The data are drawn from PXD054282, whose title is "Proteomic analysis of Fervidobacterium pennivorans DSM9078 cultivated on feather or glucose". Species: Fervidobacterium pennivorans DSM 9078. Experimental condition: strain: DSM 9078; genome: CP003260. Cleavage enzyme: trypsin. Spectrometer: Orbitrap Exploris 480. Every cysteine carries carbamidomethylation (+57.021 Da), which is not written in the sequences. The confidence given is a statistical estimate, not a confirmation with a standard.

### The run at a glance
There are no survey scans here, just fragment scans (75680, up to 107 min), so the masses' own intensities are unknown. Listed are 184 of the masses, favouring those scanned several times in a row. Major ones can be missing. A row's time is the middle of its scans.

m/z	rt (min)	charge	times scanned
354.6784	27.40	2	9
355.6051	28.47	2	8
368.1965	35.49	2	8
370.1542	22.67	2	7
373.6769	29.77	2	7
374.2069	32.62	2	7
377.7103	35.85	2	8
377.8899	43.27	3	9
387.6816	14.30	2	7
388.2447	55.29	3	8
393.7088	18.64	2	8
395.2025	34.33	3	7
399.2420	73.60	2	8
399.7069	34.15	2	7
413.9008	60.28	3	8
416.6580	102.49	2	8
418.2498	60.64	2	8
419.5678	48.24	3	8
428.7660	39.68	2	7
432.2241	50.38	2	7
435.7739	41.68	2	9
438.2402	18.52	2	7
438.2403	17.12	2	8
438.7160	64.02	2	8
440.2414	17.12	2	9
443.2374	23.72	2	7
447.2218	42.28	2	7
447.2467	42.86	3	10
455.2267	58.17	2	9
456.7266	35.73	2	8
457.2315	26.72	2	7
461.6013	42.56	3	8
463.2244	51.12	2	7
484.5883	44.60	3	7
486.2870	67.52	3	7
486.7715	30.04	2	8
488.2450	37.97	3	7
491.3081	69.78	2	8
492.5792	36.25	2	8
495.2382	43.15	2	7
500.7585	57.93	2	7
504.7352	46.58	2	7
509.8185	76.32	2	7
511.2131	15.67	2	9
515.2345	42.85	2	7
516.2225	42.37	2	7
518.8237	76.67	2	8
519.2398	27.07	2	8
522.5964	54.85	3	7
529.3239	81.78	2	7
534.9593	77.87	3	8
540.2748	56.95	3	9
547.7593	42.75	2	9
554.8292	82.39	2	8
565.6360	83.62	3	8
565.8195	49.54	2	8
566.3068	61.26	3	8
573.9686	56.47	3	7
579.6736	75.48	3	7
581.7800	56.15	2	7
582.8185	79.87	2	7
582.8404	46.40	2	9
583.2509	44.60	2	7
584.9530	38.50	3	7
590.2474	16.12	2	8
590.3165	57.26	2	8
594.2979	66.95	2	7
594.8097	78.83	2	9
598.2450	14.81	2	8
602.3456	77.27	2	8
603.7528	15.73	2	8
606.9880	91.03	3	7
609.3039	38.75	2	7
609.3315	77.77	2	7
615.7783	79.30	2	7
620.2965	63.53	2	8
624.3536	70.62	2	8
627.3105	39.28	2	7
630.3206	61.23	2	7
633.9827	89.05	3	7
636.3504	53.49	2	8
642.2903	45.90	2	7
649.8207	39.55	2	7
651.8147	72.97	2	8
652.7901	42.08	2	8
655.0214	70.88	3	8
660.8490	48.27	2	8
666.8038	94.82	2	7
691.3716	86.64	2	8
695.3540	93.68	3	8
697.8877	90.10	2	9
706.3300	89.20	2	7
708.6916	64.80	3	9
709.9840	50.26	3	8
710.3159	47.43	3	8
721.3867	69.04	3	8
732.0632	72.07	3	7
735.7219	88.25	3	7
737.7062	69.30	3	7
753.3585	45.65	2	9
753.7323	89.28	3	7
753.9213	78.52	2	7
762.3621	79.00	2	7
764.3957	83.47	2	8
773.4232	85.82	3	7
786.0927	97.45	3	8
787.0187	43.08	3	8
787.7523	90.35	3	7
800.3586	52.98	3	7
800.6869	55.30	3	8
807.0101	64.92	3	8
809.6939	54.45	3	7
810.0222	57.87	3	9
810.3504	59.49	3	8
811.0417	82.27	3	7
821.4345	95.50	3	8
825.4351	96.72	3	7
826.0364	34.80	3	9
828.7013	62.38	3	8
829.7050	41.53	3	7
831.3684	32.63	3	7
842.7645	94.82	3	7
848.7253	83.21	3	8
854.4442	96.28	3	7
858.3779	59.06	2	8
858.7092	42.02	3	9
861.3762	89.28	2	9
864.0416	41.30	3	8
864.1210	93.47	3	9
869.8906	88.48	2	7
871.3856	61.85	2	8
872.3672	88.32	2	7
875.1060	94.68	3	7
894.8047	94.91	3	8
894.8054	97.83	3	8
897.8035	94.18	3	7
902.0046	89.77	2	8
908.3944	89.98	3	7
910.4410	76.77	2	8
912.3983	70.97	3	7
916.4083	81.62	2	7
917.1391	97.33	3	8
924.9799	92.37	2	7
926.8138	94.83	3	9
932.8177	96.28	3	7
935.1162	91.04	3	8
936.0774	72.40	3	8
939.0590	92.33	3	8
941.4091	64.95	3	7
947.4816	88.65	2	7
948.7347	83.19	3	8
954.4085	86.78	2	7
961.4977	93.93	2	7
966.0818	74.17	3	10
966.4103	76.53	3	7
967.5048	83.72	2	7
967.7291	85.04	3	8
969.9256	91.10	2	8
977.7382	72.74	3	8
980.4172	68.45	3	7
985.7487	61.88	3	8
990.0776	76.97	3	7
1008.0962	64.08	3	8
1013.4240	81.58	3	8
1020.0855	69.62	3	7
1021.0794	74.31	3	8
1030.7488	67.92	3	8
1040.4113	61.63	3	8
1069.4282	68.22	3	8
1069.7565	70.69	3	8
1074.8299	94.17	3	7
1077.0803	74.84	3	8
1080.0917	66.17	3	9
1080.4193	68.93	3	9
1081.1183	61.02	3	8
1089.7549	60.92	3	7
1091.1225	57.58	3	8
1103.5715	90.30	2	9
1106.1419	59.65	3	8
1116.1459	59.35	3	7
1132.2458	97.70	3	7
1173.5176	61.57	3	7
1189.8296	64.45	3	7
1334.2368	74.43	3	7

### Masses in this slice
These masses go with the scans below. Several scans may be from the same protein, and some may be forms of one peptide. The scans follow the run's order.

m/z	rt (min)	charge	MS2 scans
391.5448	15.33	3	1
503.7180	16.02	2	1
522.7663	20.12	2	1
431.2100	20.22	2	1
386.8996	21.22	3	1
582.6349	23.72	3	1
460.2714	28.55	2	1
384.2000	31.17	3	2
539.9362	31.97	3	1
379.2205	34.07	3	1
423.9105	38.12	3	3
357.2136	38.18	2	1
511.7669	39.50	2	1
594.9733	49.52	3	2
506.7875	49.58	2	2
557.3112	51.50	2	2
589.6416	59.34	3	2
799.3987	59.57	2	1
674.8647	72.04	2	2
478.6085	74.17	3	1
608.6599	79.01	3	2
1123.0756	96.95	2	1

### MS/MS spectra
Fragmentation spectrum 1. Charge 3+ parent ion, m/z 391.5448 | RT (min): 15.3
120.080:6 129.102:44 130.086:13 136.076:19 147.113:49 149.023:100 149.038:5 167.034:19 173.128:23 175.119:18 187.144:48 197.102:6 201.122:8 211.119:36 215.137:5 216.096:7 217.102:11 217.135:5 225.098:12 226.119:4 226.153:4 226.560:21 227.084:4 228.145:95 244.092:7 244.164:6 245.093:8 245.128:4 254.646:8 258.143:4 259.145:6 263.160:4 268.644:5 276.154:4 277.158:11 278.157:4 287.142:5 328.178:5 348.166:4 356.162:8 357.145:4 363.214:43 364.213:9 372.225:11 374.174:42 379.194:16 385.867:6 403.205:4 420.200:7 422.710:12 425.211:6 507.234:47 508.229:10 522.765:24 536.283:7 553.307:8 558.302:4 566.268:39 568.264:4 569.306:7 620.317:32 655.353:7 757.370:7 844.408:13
Interpretation: KSLSHISNMR [99%]
Assigned peaks:
175.119  y1
268.644  b5-NH3++
277.158  b5++
379.194  y6++
385.867  precursor-NH3+++
420.200  y3
422.710  y7++
425.211  SLSH internal
507.234  y4
522.765  y9++
536.283  b5-NH3
553.307  b5
620.317  y5
757.370  y6
844.408  y7

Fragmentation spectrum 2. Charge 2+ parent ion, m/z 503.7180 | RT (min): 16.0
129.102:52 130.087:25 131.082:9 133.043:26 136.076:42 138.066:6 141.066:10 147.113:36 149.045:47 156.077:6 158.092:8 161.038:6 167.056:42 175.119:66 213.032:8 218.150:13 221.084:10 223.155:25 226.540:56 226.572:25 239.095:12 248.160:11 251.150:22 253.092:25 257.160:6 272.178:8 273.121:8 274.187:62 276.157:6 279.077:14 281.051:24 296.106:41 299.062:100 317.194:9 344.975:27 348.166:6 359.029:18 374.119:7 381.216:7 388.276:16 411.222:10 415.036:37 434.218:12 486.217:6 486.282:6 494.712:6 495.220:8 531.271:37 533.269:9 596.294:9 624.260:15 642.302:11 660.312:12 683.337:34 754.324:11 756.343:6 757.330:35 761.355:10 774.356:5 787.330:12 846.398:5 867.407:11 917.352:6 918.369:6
Interpretation: CYSGQYTK [90%]
Assigned peaks:
129.102  y1-H2O
130.087  y1-NH3
133.043  a1
136.076  imm Y
147.113  y1
248.160  y2
296.106  a2
411.222  y3
494.712  precursor-H2O++
596.294  y5
683.337  y6
846.398  y7

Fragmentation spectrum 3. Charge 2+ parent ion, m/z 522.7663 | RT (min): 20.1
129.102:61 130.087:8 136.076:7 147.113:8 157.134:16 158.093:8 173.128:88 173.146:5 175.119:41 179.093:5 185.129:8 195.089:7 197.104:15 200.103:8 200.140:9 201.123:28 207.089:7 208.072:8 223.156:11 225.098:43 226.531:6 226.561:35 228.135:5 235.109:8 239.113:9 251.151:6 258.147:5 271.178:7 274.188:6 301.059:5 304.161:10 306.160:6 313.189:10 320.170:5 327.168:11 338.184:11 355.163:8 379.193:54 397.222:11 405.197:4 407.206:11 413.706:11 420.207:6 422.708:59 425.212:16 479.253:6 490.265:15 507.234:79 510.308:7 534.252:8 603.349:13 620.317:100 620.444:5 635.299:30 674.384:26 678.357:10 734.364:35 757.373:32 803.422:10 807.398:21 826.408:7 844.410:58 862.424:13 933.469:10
Against scan 1, this peptide measures about 128.09 Da lighter. The peaks in common include that scan's y1, y3, y4, y5, y6, y6++, y7 and y7++. Shifted by that mass: scan 1's b5 to 425.212 (b4 here).
Interpretation: SLSHISNMR [99%]
Assigned peaks:
158.093  y1-NH3
173.128  a2
175.119  y1
197.104  SH-CO internal
201.123  b2
207.089  SH-H2O internal
223.156  HI-CO internal
225.098  SH internal
251.151  HI internal
304.161  b6-H2O++
306.160  y2
320.170  LSH-H2O internal
338.184  LSH internal
379.193  y6++
397.222  a4
407.206  b4-H2O
413.706  y7-H2O++
420.207  y3
422.708  y7++
425.212  b4
479.253  y8++
507.234  y4
620.317  y5
757.373  y6
844.410  y7

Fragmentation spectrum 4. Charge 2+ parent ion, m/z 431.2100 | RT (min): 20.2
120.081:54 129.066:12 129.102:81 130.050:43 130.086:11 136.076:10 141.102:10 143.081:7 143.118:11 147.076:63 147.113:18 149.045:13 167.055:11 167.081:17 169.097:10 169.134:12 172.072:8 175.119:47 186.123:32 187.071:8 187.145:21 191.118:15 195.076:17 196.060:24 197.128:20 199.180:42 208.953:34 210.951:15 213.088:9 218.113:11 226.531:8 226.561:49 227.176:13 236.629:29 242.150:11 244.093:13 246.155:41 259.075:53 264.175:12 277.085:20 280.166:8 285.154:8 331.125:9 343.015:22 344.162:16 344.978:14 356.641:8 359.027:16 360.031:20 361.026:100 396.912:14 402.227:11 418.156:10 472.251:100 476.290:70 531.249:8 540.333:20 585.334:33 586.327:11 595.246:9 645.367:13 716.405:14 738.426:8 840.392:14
Interpretation: EM[Oxidation]IPEAR [95%]
Assigned peaks:
175.119  y1
213.088  b2-CH4SO
236.629  y4++
246.155  y2
259.075  b2-H2O
277.085  b2
472.251  y4
585.334  y5

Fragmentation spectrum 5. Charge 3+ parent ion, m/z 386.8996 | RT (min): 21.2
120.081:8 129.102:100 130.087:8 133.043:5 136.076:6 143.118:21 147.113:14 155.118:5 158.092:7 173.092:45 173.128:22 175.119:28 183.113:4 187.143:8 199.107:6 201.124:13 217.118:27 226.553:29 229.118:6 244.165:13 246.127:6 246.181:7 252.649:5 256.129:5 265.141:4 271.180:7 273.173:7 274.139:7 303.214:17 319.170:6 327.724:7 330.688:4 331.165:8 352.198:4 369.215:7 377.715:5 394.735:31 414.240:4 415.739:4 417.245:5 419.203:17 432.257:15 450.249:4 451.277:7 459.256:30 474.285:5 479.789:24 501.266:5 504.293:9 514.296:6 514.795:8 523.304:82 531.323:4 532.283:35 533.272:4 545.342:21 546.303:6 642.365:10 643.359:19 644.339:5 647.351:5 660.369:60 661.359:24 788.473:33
Interpretation: LSGIKDIERK [99%]
Assigned peaks:
129.102  y1-H2O
130.087  y1-NH3
147.113  y1
173.128  a2
183.113  b2-H2O
201.124  b2
229.118  DI internal
273.173  y4++
303.214  y2
330.688  y5++
394.735  y6++
432.257  y3
451.277  y7++
479.789  y8++
514.296  y9-H2O++
514.795  y9-NH3++
523.304  y9++
545.342  y4
660.369  y5

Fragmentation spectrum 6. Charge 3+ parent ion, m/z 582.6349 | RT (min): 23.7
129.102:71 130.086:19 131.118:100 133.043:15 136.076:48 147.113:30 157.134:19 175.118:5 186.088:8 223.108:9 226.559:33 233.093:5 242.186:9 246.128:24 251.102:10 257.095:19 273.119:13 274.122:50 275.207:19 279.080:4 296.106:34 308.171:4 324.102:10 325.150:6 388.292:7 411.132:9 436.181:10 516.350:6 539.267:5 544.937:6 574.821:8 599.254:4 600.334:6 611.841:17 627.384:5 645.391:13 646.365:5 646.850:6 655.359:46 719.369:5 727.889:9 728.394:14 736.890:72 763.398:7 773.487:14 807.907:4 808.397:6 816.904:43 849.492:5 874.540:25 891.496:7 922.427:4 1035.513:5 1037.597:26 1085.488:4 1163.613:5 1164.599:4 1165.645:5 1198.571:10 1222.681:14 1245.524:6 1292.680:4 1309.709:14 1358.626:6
Interpretation: LCYSGQYTKEQLKK [99%]
Assigned peaks:
129.102  y1-H2O
130.086  y1-NH3
133.043  imm C(cam)
136.076  imm Y
147.113  y1
186.088  GQ internal
223.108  YS-CO internal
233.093  YS-H2O internal
242.186  LK internal
246.128  a2
251.102  YS internal
273.119  SGQ internal
274.122  b2
275.207  y2
296.106  CY-CO internal
324.102  CY internal
388.292  y3
411.132  CYS internal
436.181  YSGQ internal
516.350  y4
544.937  y13+++
574.821  y9-NH3++
611.841  y10++
627.384  y5-H2O
645.391  y5
646.850  y11-NH3++
655.359  y11++
727.889  y12-H2O++
728.394  y12-H2O++ isotope
736.890  y12++
773.487  y6
807.907  y13-H2O++
808.397  y13-NH3++
816.904  y13++
874.540  y7
1037.597  y8
1165.645  y9
1222.681  y10
1292.680  y11-NH3
1309.709  y11

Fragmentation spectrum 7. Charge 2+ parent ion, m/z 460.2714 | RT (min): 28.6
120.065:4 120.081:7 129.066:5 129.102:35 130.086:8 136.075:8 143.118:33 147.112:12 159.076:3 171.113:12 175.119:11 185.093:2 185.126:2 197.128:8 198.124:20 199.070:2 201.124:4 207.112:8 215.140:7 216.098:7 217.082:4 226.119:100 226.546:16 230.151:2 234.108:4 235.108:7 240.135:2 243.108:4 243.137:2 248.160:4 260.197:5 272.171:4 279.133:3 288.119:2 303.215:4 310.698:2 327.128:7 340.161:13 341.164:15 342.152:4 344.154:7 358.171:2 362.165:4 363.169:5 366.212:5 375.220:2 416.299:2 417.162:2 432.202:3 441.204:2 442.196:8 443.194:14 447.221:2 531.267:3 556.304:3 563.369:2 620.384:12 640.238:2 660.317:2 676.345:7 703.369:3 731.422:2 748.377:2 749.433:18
Interpretation: AVEGFLKR [99%]
Assigned peaks:
120.081  imm F
143.118  a2
171.113  b2
175.119  y1
303.215  y2
310.698  y5++
366.212  y6-H2O++
375.220  y6++
416.299  y3
563.369  y4
620.384  y5
731.422  y6-H2O
749.433  y6

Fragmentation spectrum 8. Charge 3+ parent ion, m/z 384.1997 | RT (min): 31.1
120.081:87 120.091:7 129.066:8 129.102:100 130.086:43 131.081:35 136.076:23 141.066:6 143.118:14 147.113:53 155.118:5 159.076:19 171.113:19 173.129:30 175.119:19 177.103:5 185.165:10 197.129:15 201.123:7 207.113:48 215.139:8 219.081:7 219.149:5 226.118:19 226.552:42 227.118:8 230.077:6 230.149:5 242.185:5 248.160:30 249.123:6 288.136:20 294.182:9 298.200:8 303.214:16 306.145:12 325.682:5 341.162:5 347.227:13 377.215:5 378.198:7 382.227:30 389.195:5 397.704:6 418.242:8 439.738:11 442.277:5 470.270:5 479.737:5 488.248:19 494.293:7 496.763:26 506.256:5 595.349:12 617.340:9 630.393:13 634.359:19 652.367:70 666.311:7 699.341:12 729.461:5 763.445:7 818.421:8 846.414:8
Interpretation: GTNDLREAFK [99%]
Assigned peaks:
120.081  imm F
129.102  y1-H2O
130.086  y1-NH3
131.081  a2
141.066  b2-H2O
147.113  y1
159.076  b2
294.182  y2
325.682  y5++
378.198  precursor-H2O+++
382.227  y6++
439.738  y7++
470.270  LREA internal
488.248  y8-NH3++
496.763  y8++
763.445  y6

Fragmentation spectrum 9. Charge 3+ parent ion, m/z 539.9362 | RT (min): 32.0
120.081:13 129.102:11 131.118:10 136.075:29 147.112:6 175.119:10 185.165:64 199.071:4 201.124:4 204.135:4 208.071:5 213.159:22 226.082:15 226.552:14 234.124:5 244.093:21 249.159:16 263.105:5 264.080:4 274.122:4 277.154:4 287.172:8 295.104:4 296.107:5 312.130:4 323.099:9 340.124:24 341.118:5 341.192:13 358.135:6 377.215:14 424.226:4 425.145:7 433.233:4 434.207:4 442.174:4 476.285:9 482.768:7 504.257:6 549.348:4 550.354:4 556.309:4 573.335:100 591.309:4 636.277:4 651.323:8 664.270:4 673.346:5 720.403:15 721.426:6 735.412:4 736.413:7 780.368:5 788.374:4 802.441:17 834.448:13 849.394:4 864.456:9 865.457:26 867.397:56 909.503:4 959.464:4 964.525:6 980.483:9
Against scan 6, this peptide measures about 128.10 Da lighter. The peaks in common include that scan's b2 and y1. Moved by the same mass, divided by the ion's charge: scan 6's y8 to 909.503 (y7 here), y11++ to 591.309 (y10++ here).
Interpretation: LCYSGQYTKEQLK [90%]
Assigned peaks:
129.102  y1-H2O
136.075  imm Y
147.112  y1
274.122  b2
591.309  y10++
909.503  y7
Likely also present: ENNFPVTTR (2+), giving y1 175.119, b2 244.093, b3 358.135, y3 377.215, y4 476.285, y5 573.335, y6 720.403, y7 834.448

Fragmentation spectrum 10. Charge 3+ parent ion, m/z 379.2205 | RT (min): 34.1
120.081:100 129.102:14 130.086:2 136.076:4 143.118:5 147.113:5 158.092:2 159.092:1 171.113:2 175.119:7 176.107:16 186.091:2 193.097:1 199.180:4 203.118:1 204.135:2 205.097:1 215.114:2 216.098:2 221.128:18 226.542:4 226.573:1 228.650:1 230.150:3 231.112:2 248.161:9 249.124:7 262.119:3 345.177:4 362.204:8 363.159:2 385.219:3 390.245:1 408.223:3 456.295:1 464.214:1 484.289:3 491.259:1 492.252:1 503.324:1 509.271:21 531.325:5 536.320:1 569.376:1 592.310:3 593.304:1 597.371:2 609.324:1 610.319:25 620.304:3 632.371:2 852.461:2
Interpretation: AVIGYELSKR [85%]; anything else [15%]
Assigned peaks:
136.076  imm Y
143.118  a2
158.092  y1-NH3
171.113  b2
175.119  y1
390.245  y3
503.324  y4
632.371  y5
852.461  y7

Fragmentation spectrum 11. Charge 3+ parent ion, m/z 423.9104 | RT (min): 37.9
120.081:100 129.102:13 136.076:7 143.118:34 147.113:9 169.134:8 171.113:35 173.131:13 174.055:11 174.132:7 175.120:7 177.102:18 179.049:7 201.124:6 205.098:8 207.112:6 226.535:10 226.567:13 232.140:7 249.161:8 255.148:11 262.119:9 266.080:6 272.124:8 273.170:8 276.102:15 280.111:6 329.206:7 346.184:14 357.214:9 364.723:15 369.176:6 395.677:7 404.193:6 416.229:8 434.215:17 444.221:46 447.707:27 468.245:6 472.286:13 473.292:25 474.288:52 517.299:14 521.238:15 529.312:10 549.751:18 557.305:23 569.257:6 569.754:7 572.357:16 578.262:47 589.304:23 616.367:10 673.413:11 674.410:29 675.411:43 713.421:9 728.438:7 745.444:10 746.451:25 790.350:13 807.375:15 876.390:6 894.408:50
Interpretation: RTGELPVGDVVK [90%]
Assigned peaks:
129.102  y1-H2O
147.113  y1
173.131  y3++
357.214  y7++
416.229  a4
444.221  b4
517.299  y5
529.312  a5
557.305  b5
616.367  y6
713.421  y7

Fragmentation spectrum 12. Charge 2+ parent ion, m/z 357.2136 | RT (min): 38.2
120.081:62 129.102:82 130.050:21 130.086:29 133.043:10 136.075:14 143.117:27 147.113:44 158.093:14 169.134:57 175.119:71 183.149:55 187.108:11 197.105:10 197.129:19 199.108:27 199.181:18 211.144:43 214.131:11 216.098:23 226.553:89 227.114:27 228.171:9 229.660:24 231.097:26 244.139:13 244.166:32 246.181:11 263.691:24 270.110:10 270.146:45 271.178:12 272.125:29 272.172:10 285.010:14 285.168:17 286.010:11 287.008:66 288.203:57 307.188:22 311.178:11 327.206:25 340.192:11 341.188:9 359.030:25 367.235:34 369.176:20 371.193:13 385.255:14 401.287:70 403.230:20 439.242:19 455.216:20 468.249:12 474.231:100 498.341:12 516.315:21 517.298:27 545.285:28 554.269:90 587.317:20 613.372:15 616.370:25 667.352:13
Compared with scan 11, the neutral mass is about 556.30 Da lighter. Shared peaks include scan 11's y1, y5 and y6.
Interpretation: PVGDVVK [75%]; anything else [25%]
Assigned peaks:
129.102  y1-H2O
130.086  y1-NH3
147.113  y1
169.134  a2
197.129  b2
228.171  y2-H2O
246.181  y2
369.176  b4
468.249  b5
517.298  y5
616.370  y6

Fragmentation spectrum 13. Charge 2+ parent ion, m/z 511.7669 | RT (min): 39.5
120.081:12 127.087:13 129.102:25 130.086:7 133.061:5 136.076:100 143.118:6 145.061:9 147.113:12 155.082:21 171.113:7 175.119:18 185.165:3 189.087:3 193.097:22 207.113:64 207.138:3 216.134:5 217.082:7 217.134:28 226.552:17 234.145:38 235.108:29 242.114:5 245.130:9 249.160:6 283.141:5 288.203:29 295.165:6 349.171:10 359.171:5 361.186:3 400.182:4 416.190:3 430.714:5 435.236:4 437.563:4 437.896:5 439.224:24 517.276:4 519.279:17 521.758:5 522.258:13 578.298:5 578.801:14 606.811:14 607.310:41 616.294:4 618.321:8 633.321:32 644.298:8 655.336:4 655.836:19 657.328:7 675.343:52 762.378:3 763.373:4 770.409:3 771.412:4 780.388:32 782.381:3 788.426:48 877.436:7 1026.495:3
Interpretation: AYLGTNDLR [99%]
Assigned peaks:
136.076  imm Y
175.119  y1
207.113  a2
235.108  b2
288.203  y2
517.276  y4
618.321  y5
657.328  y6-H2O
675.343  y6
770.409  y7-H2O
788.426  y7

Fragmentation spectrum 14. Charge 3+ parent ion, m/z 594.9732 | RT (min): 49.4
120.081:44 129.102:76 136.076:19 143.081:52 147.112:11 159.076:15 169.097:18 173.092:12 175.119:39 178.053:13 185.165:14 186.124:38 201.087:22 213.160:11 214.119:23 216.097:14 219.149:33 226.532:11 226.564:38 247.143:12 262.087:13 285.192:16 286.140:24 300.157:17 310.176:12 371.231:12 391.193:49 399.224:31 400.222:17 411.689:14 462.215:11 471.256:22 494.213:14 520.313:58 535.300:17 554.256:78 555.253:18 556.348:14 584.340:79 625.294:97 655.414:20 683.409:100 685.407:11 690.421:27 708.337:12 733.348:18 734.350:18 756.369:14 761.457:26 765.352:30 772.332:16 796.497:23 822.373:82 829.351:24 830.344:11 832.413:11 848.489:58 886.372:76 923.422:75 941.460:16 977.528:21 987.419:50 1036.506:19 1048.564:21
Interpretation: GKVDAIVLTGGM[Oxidation]AYSER [99%]
Assigned peaks:
136.076  imm Y
159.076  TG internal
169.097  b2-NH3
175.119  y1
185.165  IV-CO internal
186.124  b2
213.160  IV internal
216.097  TGG internal
262.087  GGM[Oxidation] internal
285.192  b3
286.140  VDA internal
300.157  DAI internal
371.231  VLTG internal
391.193  y3
399.224  VDAI internal
400.222  b4
462.215  y9-CH4SO++
471.256  b5
494.213  y9++
554.256  y4
556.348  a6
584.340  b6
625.294  y5
655.414  a7
683.409  b7
765.352  y7-CH4SO
772.332  y6
796.497  b8
822.373  y8-CH4SO
829.351  y7
886.372  y8
923.422  y9-CH4SO
987.419  y9
1036.506  y10-CH4SO
Likely also present: AAAESAGLPLYK (2+), giving b2 143.081, y1 147.112, b3 214.119, y2 310.176, y4 520.313, y6 690.421, y7 761.457, y8 848.489, y9 977.528, y10 1048.564

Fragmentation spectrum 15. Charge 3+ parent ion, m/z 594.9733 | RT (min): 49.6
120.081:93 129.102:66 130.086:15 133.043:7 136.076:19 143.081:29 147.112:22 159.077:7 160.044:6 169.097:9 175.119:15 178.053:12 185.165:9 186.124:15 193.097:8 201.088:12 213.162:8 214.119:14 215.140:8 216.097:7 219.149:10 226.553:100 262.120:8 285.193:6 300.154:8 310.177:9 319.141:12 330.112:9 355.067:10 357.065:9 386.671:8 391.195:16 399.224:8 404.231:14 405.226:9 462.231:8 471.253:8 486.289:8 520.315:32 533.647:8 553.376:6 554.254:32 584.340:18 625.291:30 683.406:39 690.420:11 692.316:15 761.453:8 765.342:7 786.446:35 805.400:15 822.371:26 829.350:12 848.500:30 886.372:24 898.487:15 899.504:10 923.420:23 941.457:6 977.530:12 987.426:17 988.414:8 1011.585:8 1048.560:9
Same precursor as scan 14 and at about the same time. Shared peaks include that scan's b7, y1, y3, y4, y5, y7, y8 and y9.
Interpretation: GKVDAIVLTGGM[Oxidation]AYSER [99%]
Assigned peaks:
136.076  imm Y
169.097  b2-NH3
175.119  y1
186.124  b2
216.097  TGG internal
285.193  b3
300.154  DAI internal
386.671  y6++
391.195  y3
399.224  VDAI internal
471.253  b5
554.254  y4
584.340  b6
625.291  y5
683.406  b7
822.371  y8-CH4SO
829.350  y7
886.372  y8
923.420  y9-CH4SO
987.426  y9
1011.585  b11
Likely also present: AAAESAGLPLYK (2+), giving b2 143.081, y1 147.112, b3 214.119, y2 310.177, y4 520.315, y6 690.420, y7 761.453, y9 977.530

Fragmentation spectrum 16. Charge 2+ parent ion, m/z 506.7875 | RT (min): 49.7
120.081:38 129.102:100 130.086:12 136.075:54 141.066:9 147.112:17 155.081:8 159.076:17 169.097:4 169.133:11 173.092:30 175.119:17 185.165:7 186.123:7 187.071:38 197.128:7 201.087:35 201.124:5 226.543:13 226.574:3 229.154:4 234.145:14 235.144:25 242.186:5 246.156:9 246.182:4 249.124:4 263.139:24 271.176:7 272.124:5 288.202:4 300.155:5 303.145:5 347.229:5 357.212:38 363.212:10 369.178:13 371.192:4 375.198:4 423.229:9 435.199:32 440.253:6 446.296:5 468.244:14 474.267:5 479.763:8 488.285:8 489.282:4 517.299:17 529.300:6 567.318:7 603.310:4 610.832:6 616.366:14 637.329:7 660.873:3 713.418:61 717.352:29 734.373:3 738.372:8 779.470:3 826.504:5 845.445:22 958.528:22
Compared with scan 11, the neutral mass is about 257.15 Da lighter. Shared peaks include that scan's y1, y5, y6, y7 and y7++. Moved by the same mass: scan 11's b4 to 187.071 (b2 here), b5 to 300.155 (b3 here).
Interpretation: GELPVGDVVK [99%]
Assigned peaks:
129.102  y1-H2O
130.086  y1-NH3
147.112  y1
159.076  a2
187.071  b2
229.154  y2-NH3
246.182  y2
272.124  VGD internal
300.155  b3
357.212  y7++
369.178  PVGD internal
371.192  VGDV internal
468.244  PVGDV internal
517.299  y5
616.366  y6
713.418  y7
826.504  y8

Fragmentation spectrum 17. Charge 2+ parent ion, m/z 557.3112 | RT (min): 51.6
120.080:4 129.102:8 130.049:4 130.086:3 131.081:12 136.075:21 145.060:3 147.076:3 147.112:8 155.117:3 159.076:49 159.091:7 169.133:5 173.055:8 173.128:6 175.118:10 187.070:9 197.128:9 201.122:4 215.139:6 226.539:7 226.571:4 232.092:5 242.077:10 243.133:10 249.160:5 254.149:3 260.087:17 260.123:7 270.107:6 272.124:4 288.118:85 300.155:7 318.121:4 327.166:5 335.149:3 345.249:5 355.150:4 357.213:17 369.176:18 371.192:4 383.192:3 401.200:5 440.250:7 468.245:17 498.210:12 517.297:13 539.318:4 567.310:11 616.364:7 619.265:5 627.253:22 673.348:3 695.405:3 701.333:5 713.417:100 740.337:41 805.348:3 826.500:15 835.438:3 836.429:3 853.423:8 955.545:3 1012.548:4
Relative to scan 16, this peptide measures about 101.05 Da heavier. The peaks in common include scan 16's y1, y5, y6, y7, y7++ and y8. Shifted by that mass: that scan's b2 to 288.118 (b3 here), b3 to 401.200 (b4 here).
Interpretation: TGELPVGDVVK [99%]
Assigned peaks:
129.102  y1-H2O
130.086  y1-NH3
131.081  a2
147.112  y1
159.076  b2
169.133  PV-CO internal
187.070  GE internal
197.128  PV internal
215.139  EL-CO internal
243.133  EL internal
254.149  PVG internal
260.123  a3
270.107  b3-H2O
272.124  VGD internal
288.118  b3
300.155  GEL internal
345.249  y3
357.213  y7++
369.176  PVGD internal
371.192  VGDV internal
383.192  b4-H2O
401.200  b4
468.245  PVGDV internal
517.297  y5
567.310  PVGDVV internal
616.364  y6
695.405  y7-H2O
713.417  y7
826.500  y8
955.545  y9
Likely also present: DGSILEYCR (2+), giving b2 173.055, y1 175.118, b3 260.087, y2 335.149, y3 498.210, y4 627.253, y5 740.337, y6 853.423

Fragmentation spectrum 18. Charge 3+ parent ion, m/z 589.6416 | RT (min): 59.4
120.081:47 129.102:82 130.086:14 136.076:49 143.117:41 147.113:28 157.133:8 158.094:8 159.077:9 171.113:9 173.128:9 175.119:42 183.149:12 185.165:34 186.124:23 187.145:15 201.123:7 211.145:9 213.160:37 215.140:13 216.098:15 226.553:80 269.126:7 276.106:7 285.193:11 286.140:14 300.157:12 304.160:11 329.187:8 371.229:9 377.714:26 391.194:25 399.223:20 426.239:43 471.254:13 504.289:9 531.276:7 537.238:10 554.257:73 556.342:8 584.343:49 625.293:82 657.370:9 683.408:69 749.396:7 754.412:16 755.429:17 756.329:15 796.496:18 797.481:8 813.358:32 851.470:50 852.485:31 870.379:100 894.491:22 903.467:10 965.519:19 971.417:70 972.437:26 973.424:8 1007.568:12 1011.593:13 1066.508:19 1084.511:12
Against scan 14, this peptide measures about 15.99 Da lighter. The peaks in common include that scan's b5, b6, b7, b8, y1, y3, y4 and y5. Moved by the same mass: scan 14's y6 to 756.329, y7 to 813.358, y8 to 870.379, y9 to 971.417.
Interpretation: GKVDAIVLTGGMAYSER [99%]
Assigned peaks:
136.076  imm Y
158.094  y1-NH3
159.077  TG internal
175.119  y1
185.165  IV-CO internal
186.124  b2
187.145  LT-CO internal
213.160  IV internal
215.140  LT internal
216.098  TGG internal
285.193  b3
286.140  VDA internal
300.157  DAI internal
304.160  y2
371.229  VLTG internal
391.194  y3
399.223  VDAI internal
471.254  b5
537.238  y4-NH3
554.257  y4
584.343  b6
625.293  y5
683.408  b7
756.329  y6
796.496  b8
813.358  y7
870.379  y8
971.417  y9
1011.593  b11
1066.508  y10-H2O
1084.511  y10

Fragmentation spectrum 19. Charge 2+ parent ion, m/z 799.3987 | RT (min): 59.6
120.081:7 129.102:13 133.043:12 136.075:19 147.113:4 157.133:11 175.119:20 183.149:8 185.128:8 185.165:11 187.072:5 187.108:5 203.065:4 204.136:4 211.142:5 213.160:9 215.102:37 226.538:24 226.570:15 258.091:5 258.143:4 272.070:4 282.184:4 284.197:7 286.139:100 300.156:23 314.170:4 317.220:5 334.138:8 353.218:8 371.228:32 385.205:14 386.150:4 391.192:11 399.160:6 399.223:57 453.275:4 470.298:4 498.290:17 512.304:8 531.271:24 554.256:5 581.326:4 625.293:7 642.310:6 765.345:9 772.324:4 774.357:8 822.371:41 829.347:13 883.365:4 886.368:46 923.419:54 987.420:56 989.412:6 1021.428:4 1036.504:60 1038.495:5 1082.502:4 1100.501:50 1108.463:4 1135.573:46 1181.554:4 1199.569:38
Relative to scan 14, this peptide measures about 185.11 Da lighter. Shared peaks include scan 14's y1, y3, y4, y5, y6, y7, y8 and y9. Moved by the same mass: scan 14's b4 to 215.102 (b2 here), b5 to 286.139 (b3 here), b6 to 399.223 (b4 here), b7 to 498.290 (b5 here).
Interpretation: VDAIVLTGGM[Oxidation]AYSER [99%]
Assigned peaks:
136.075  imm Y
157.133  AI-CO internal
175.119  y1
185.128  AI internal
185.165  IV-CO internal
187.072  DA internal
187.108  a2
213.160  IV internal
215.102  b2
258.143  a3
284.197  AIV internal
286.139  b3
300.156  DAI internal
371.228  a4
391.192  y3
399.223  b4
470.298  a5
498.290  b5
554.256  y4
625.293  y5
765.345  y7-CH4SO
772.324  y6
822.371  y8-CH4SO
829.347  y7
886.368  y8
923.419  y9-CH4SO
987.420  y9
1036.504  y10-CH4SO
1082.502  y10-H2O
1100.501  y10
1135.573  y11-CH4SO
1181.554  y11-H2O
1199.569  y11

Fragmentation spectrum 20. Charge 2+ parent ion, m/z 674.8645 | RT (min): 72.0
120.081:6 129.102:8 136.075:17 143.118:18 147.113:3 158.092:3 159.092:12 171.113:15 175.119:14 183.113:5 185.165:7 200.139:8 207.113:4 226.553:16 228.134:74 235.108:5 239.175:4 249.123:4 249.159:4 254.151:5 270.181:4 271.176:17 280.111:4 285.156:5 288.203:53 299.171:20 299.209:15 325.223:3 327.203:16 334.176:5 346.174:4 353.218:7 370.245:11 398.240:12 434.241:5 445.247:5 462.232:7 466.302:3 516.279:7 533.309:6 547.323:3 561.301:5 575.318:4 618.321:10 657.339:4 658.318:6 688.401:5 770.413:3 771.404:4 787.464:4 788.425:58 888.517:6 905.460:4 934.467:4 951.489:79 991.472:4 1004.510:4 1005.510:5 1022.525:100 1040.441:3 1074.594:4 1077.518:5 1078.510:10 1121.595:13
Against scan 13, this peptide measures about 326.20 Da heavier. Recurring here: scan 13's y1, y2, y5 and y7. Moved by the same mass: scan 13's b2 to 561.301 (b6 here).
Interpretation: GGLVAYLGTNDLR [99%]
Assigned peaks:
136.075  imm Y
143.118  GL-CO internal
158.092  y1-NH3
171.113  GL internal
175.119  y1
200.139  a3
207.113  AY-CO internal
228.134  b3
235.108  AY internal
270.181  GLV internal
271.176  y2-NH3
288.203  y2
299.209  a4
327.203  b4
334.176  VAY internal
370.245  a5
398.240  b5
533.309  a6
561.301  b6
618.321  y5
658.318  y6-NH3
770.413  y7-H2O
771.404  y7-NH3
788.425  y7
934.467  y8-NH3
951.489  y8
1004.510  y9-H2O
1005.510  y9-H2O isotope
1022.525  y9
1121.595  y10

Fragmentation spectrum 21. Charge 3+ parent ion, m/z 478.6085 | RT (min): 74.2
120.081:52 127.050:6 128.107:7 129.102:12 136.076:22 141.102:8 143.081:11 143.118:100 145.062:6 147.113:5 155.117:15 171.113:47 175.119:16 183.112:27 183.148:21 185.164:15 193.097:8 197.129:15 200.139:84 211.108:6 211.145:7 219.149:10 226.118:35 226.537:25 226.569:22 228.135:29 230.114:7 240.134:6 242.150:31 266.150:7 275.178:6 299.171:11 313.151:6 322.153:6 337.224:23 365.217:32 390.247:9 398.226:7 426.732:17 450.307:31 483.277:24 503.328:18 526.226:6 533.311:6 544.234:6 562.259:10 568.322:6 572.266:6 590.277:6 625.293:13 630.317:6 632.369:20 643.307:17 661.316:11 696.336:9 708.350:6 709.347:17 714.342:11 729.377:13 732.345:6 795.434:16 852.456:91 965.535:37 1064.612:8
Compared with scan 10, this peptide measures about 298.16 Da heavier. Recurring here: that scan's y1, y3, y4, y5 and y7.
Interpretation: NLAAVIGYELSKR [99%]
Assigned peaks:
136.076  imm Y
175.119  y1
200.139  a2
211.108  b2-NH3
228.135  b2
242.150  AAV internal
299.171  b3
390.247  y3
398.226  y6++
426.732  y7++
483.277  y8++
503.328  y4
568.322  y10++
632.369  y5
795.434  y6
852.456  y7
965.535  y8
1064.612  y9

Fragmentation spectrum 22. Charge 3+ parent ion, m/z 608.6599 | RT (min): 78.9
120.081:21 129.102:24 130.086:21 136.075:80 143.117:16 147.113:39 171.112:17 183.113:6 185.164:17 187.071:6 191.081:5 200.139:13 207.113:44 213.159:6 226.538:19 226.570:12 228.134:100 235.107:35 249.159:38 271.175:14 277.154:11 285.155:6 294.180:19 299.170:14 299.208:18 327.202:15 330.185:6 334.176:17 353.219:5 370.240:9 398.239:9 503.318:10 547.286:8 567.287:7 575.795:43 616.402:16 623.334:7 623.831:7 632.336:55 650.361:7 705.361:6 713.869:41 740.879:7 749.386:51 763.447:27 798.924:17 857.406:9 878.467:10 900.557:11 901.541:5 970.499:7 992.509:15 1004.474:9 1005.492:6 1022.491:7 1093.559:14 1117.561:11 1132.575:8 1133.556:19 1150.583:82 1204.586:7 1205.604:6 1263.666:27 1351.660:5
Against scan 20, this peptide measures about 475.24 Da heavier. Recurring here: that scan's b3, b4 and b5. Moved by the same mass: that scan's y1 to 650.361 (y5 here), y2 to 763.447 (y6 here), y5 to 1093.559 (y9 here), y7 to 1263.666 (y11 here).
Interpretation: GGLVAYLGTNDLREAFK [99%]
Assigned peaks:
120.081  imm F
129.102  y1-H2O
130.086  y1-NH3
136.075  imm Y
143.117  GL-CO internal
147.113  y1
171.112  GL internal
183.113  y3++
185.164  LV-CO internal
200.139  a3
207.113  AY-CO internal
213.159  LV internal
228.134  b3
235.107  AY internal
277.154  y2-NH3
294.180  y2
299.208  a4
327.202  b4
334.176  VAY internal
398.239  b5
547.286  y9++
567.287  y10-NH3++
575.795  y10++
623.334  y11-H2O++
623.831  y11-H2O++ isotope
632.336  y11++
650.361  y5
705.361  y12-NH3++
713.869  y12++
740.879  y13-NH3++
749.386  y13++
763.447  y6
798.924  y14++
878.467  y7
992.509  y8
1093.559  y9
1132.575  y10-H2O
1133.556  y10-NH3
1150.583  y10
1263.666  y11

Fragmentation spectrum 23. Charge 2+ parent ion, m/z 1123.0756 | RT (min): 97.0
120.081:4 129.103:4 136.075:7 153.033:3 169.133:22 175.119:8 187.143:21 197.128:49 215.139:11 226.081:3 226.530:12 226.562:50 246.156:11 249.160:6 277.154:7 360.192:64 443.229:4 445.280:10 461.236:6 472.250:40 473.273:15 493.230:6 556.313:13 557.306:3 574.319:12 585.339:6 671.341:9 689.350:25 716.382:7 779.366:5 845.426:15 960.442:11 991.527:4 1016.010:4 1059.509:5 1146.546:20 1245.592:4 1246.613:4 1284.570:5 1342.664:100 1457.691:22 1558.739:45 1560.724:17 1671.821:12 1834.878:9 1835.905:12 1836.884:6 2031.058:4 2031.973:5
Relative to scan 4, the neutral mass is about 1383.73 Da heavier. Recurring here: scan 4's y1, y2, y4 and y5.
Interpretation: TIPVYITDPVSVDEMIPEAR [99%]
Assigned peaks:
136.075  imm Y
175.119  y1
187.143  a2
197.128  b2-H2O
215.139  b2
246.156  y2
249.160  YI-CO internal
277.154  YI internal
360.192  PVY internal
472.250  y4
473.273  IPVY internal
493.230  YITD internal
556.313  b5-H2O
574.319  b5
585.339  y5
689.350  PVYITD internal
716.382  y6
845.426  y7
960.442  y8
1016.010  y18++
1059.509  y9
1146.546  y10
1342.664  y12
1457.691  y13
1558.739  y14
1671.821  y15
1834.878  y16

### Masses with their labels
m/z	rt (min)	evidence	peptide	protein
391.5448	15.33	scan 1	KSLSHISNMR	buk
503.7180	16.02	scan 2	CYSGQYTK	buk
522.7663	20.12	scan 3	SLSHISNMR	buk
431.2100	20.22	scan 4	EM[Oxidation]IPEAR	buk
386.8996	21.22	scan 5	LSGIKDIERK	buk
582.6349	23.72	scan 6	LCYSGQYTKEQLKK	buk
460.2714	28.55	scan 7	AVEGFLKR	buk
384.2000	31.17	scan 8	GTNDLREAFK	buk
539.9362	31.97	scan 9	LCYSGQYTKEQLK	buk
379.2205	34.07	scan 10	AVIGYELSKR	buk
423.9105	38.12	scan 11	RTGELPVGDVVK	buk
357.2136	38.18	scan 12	PVGDVVK (uncertain)	buk, if the peptide is right
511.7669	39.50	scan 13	AYLGTNDLR	buk
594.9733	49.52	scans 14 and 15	GKVDAIVLTGGM[Oxidation]AYSER	buk
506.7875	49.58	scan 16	GELPVGDVVK	buk
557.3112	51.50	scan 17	TGELPVGDVVK	buk
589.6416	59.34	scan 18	GKVDAIVLTGGMAYSER	buk
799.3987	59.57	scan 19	VDAIVLTGGM[Oxidation]AYSER	buk
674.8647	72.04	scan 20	GGLVAYLGTNDLR	buk
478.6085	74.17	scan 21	NLAAVIGYELSKR	buk
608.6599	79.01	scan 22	GGLVAYLGTNDLREAFK	buk
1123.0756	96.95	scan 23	TIPVYITDPVSVDEMIPEAR	buk

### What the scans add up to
- Scans 1, 2, 3, 4, 5, 6, 7, 8, 9, 10, 11, 13, 14, 15, 16, 17, 18, 19, 20, 21, 22 and 23: 20 peptides of Probable butyrate kinase (buk, H9UAE2). These scans cover residues 52-59, 106-118, 122-160, 214-239, 245-261 and 293-309 of its 358 residues. Scan 12 may belong here too.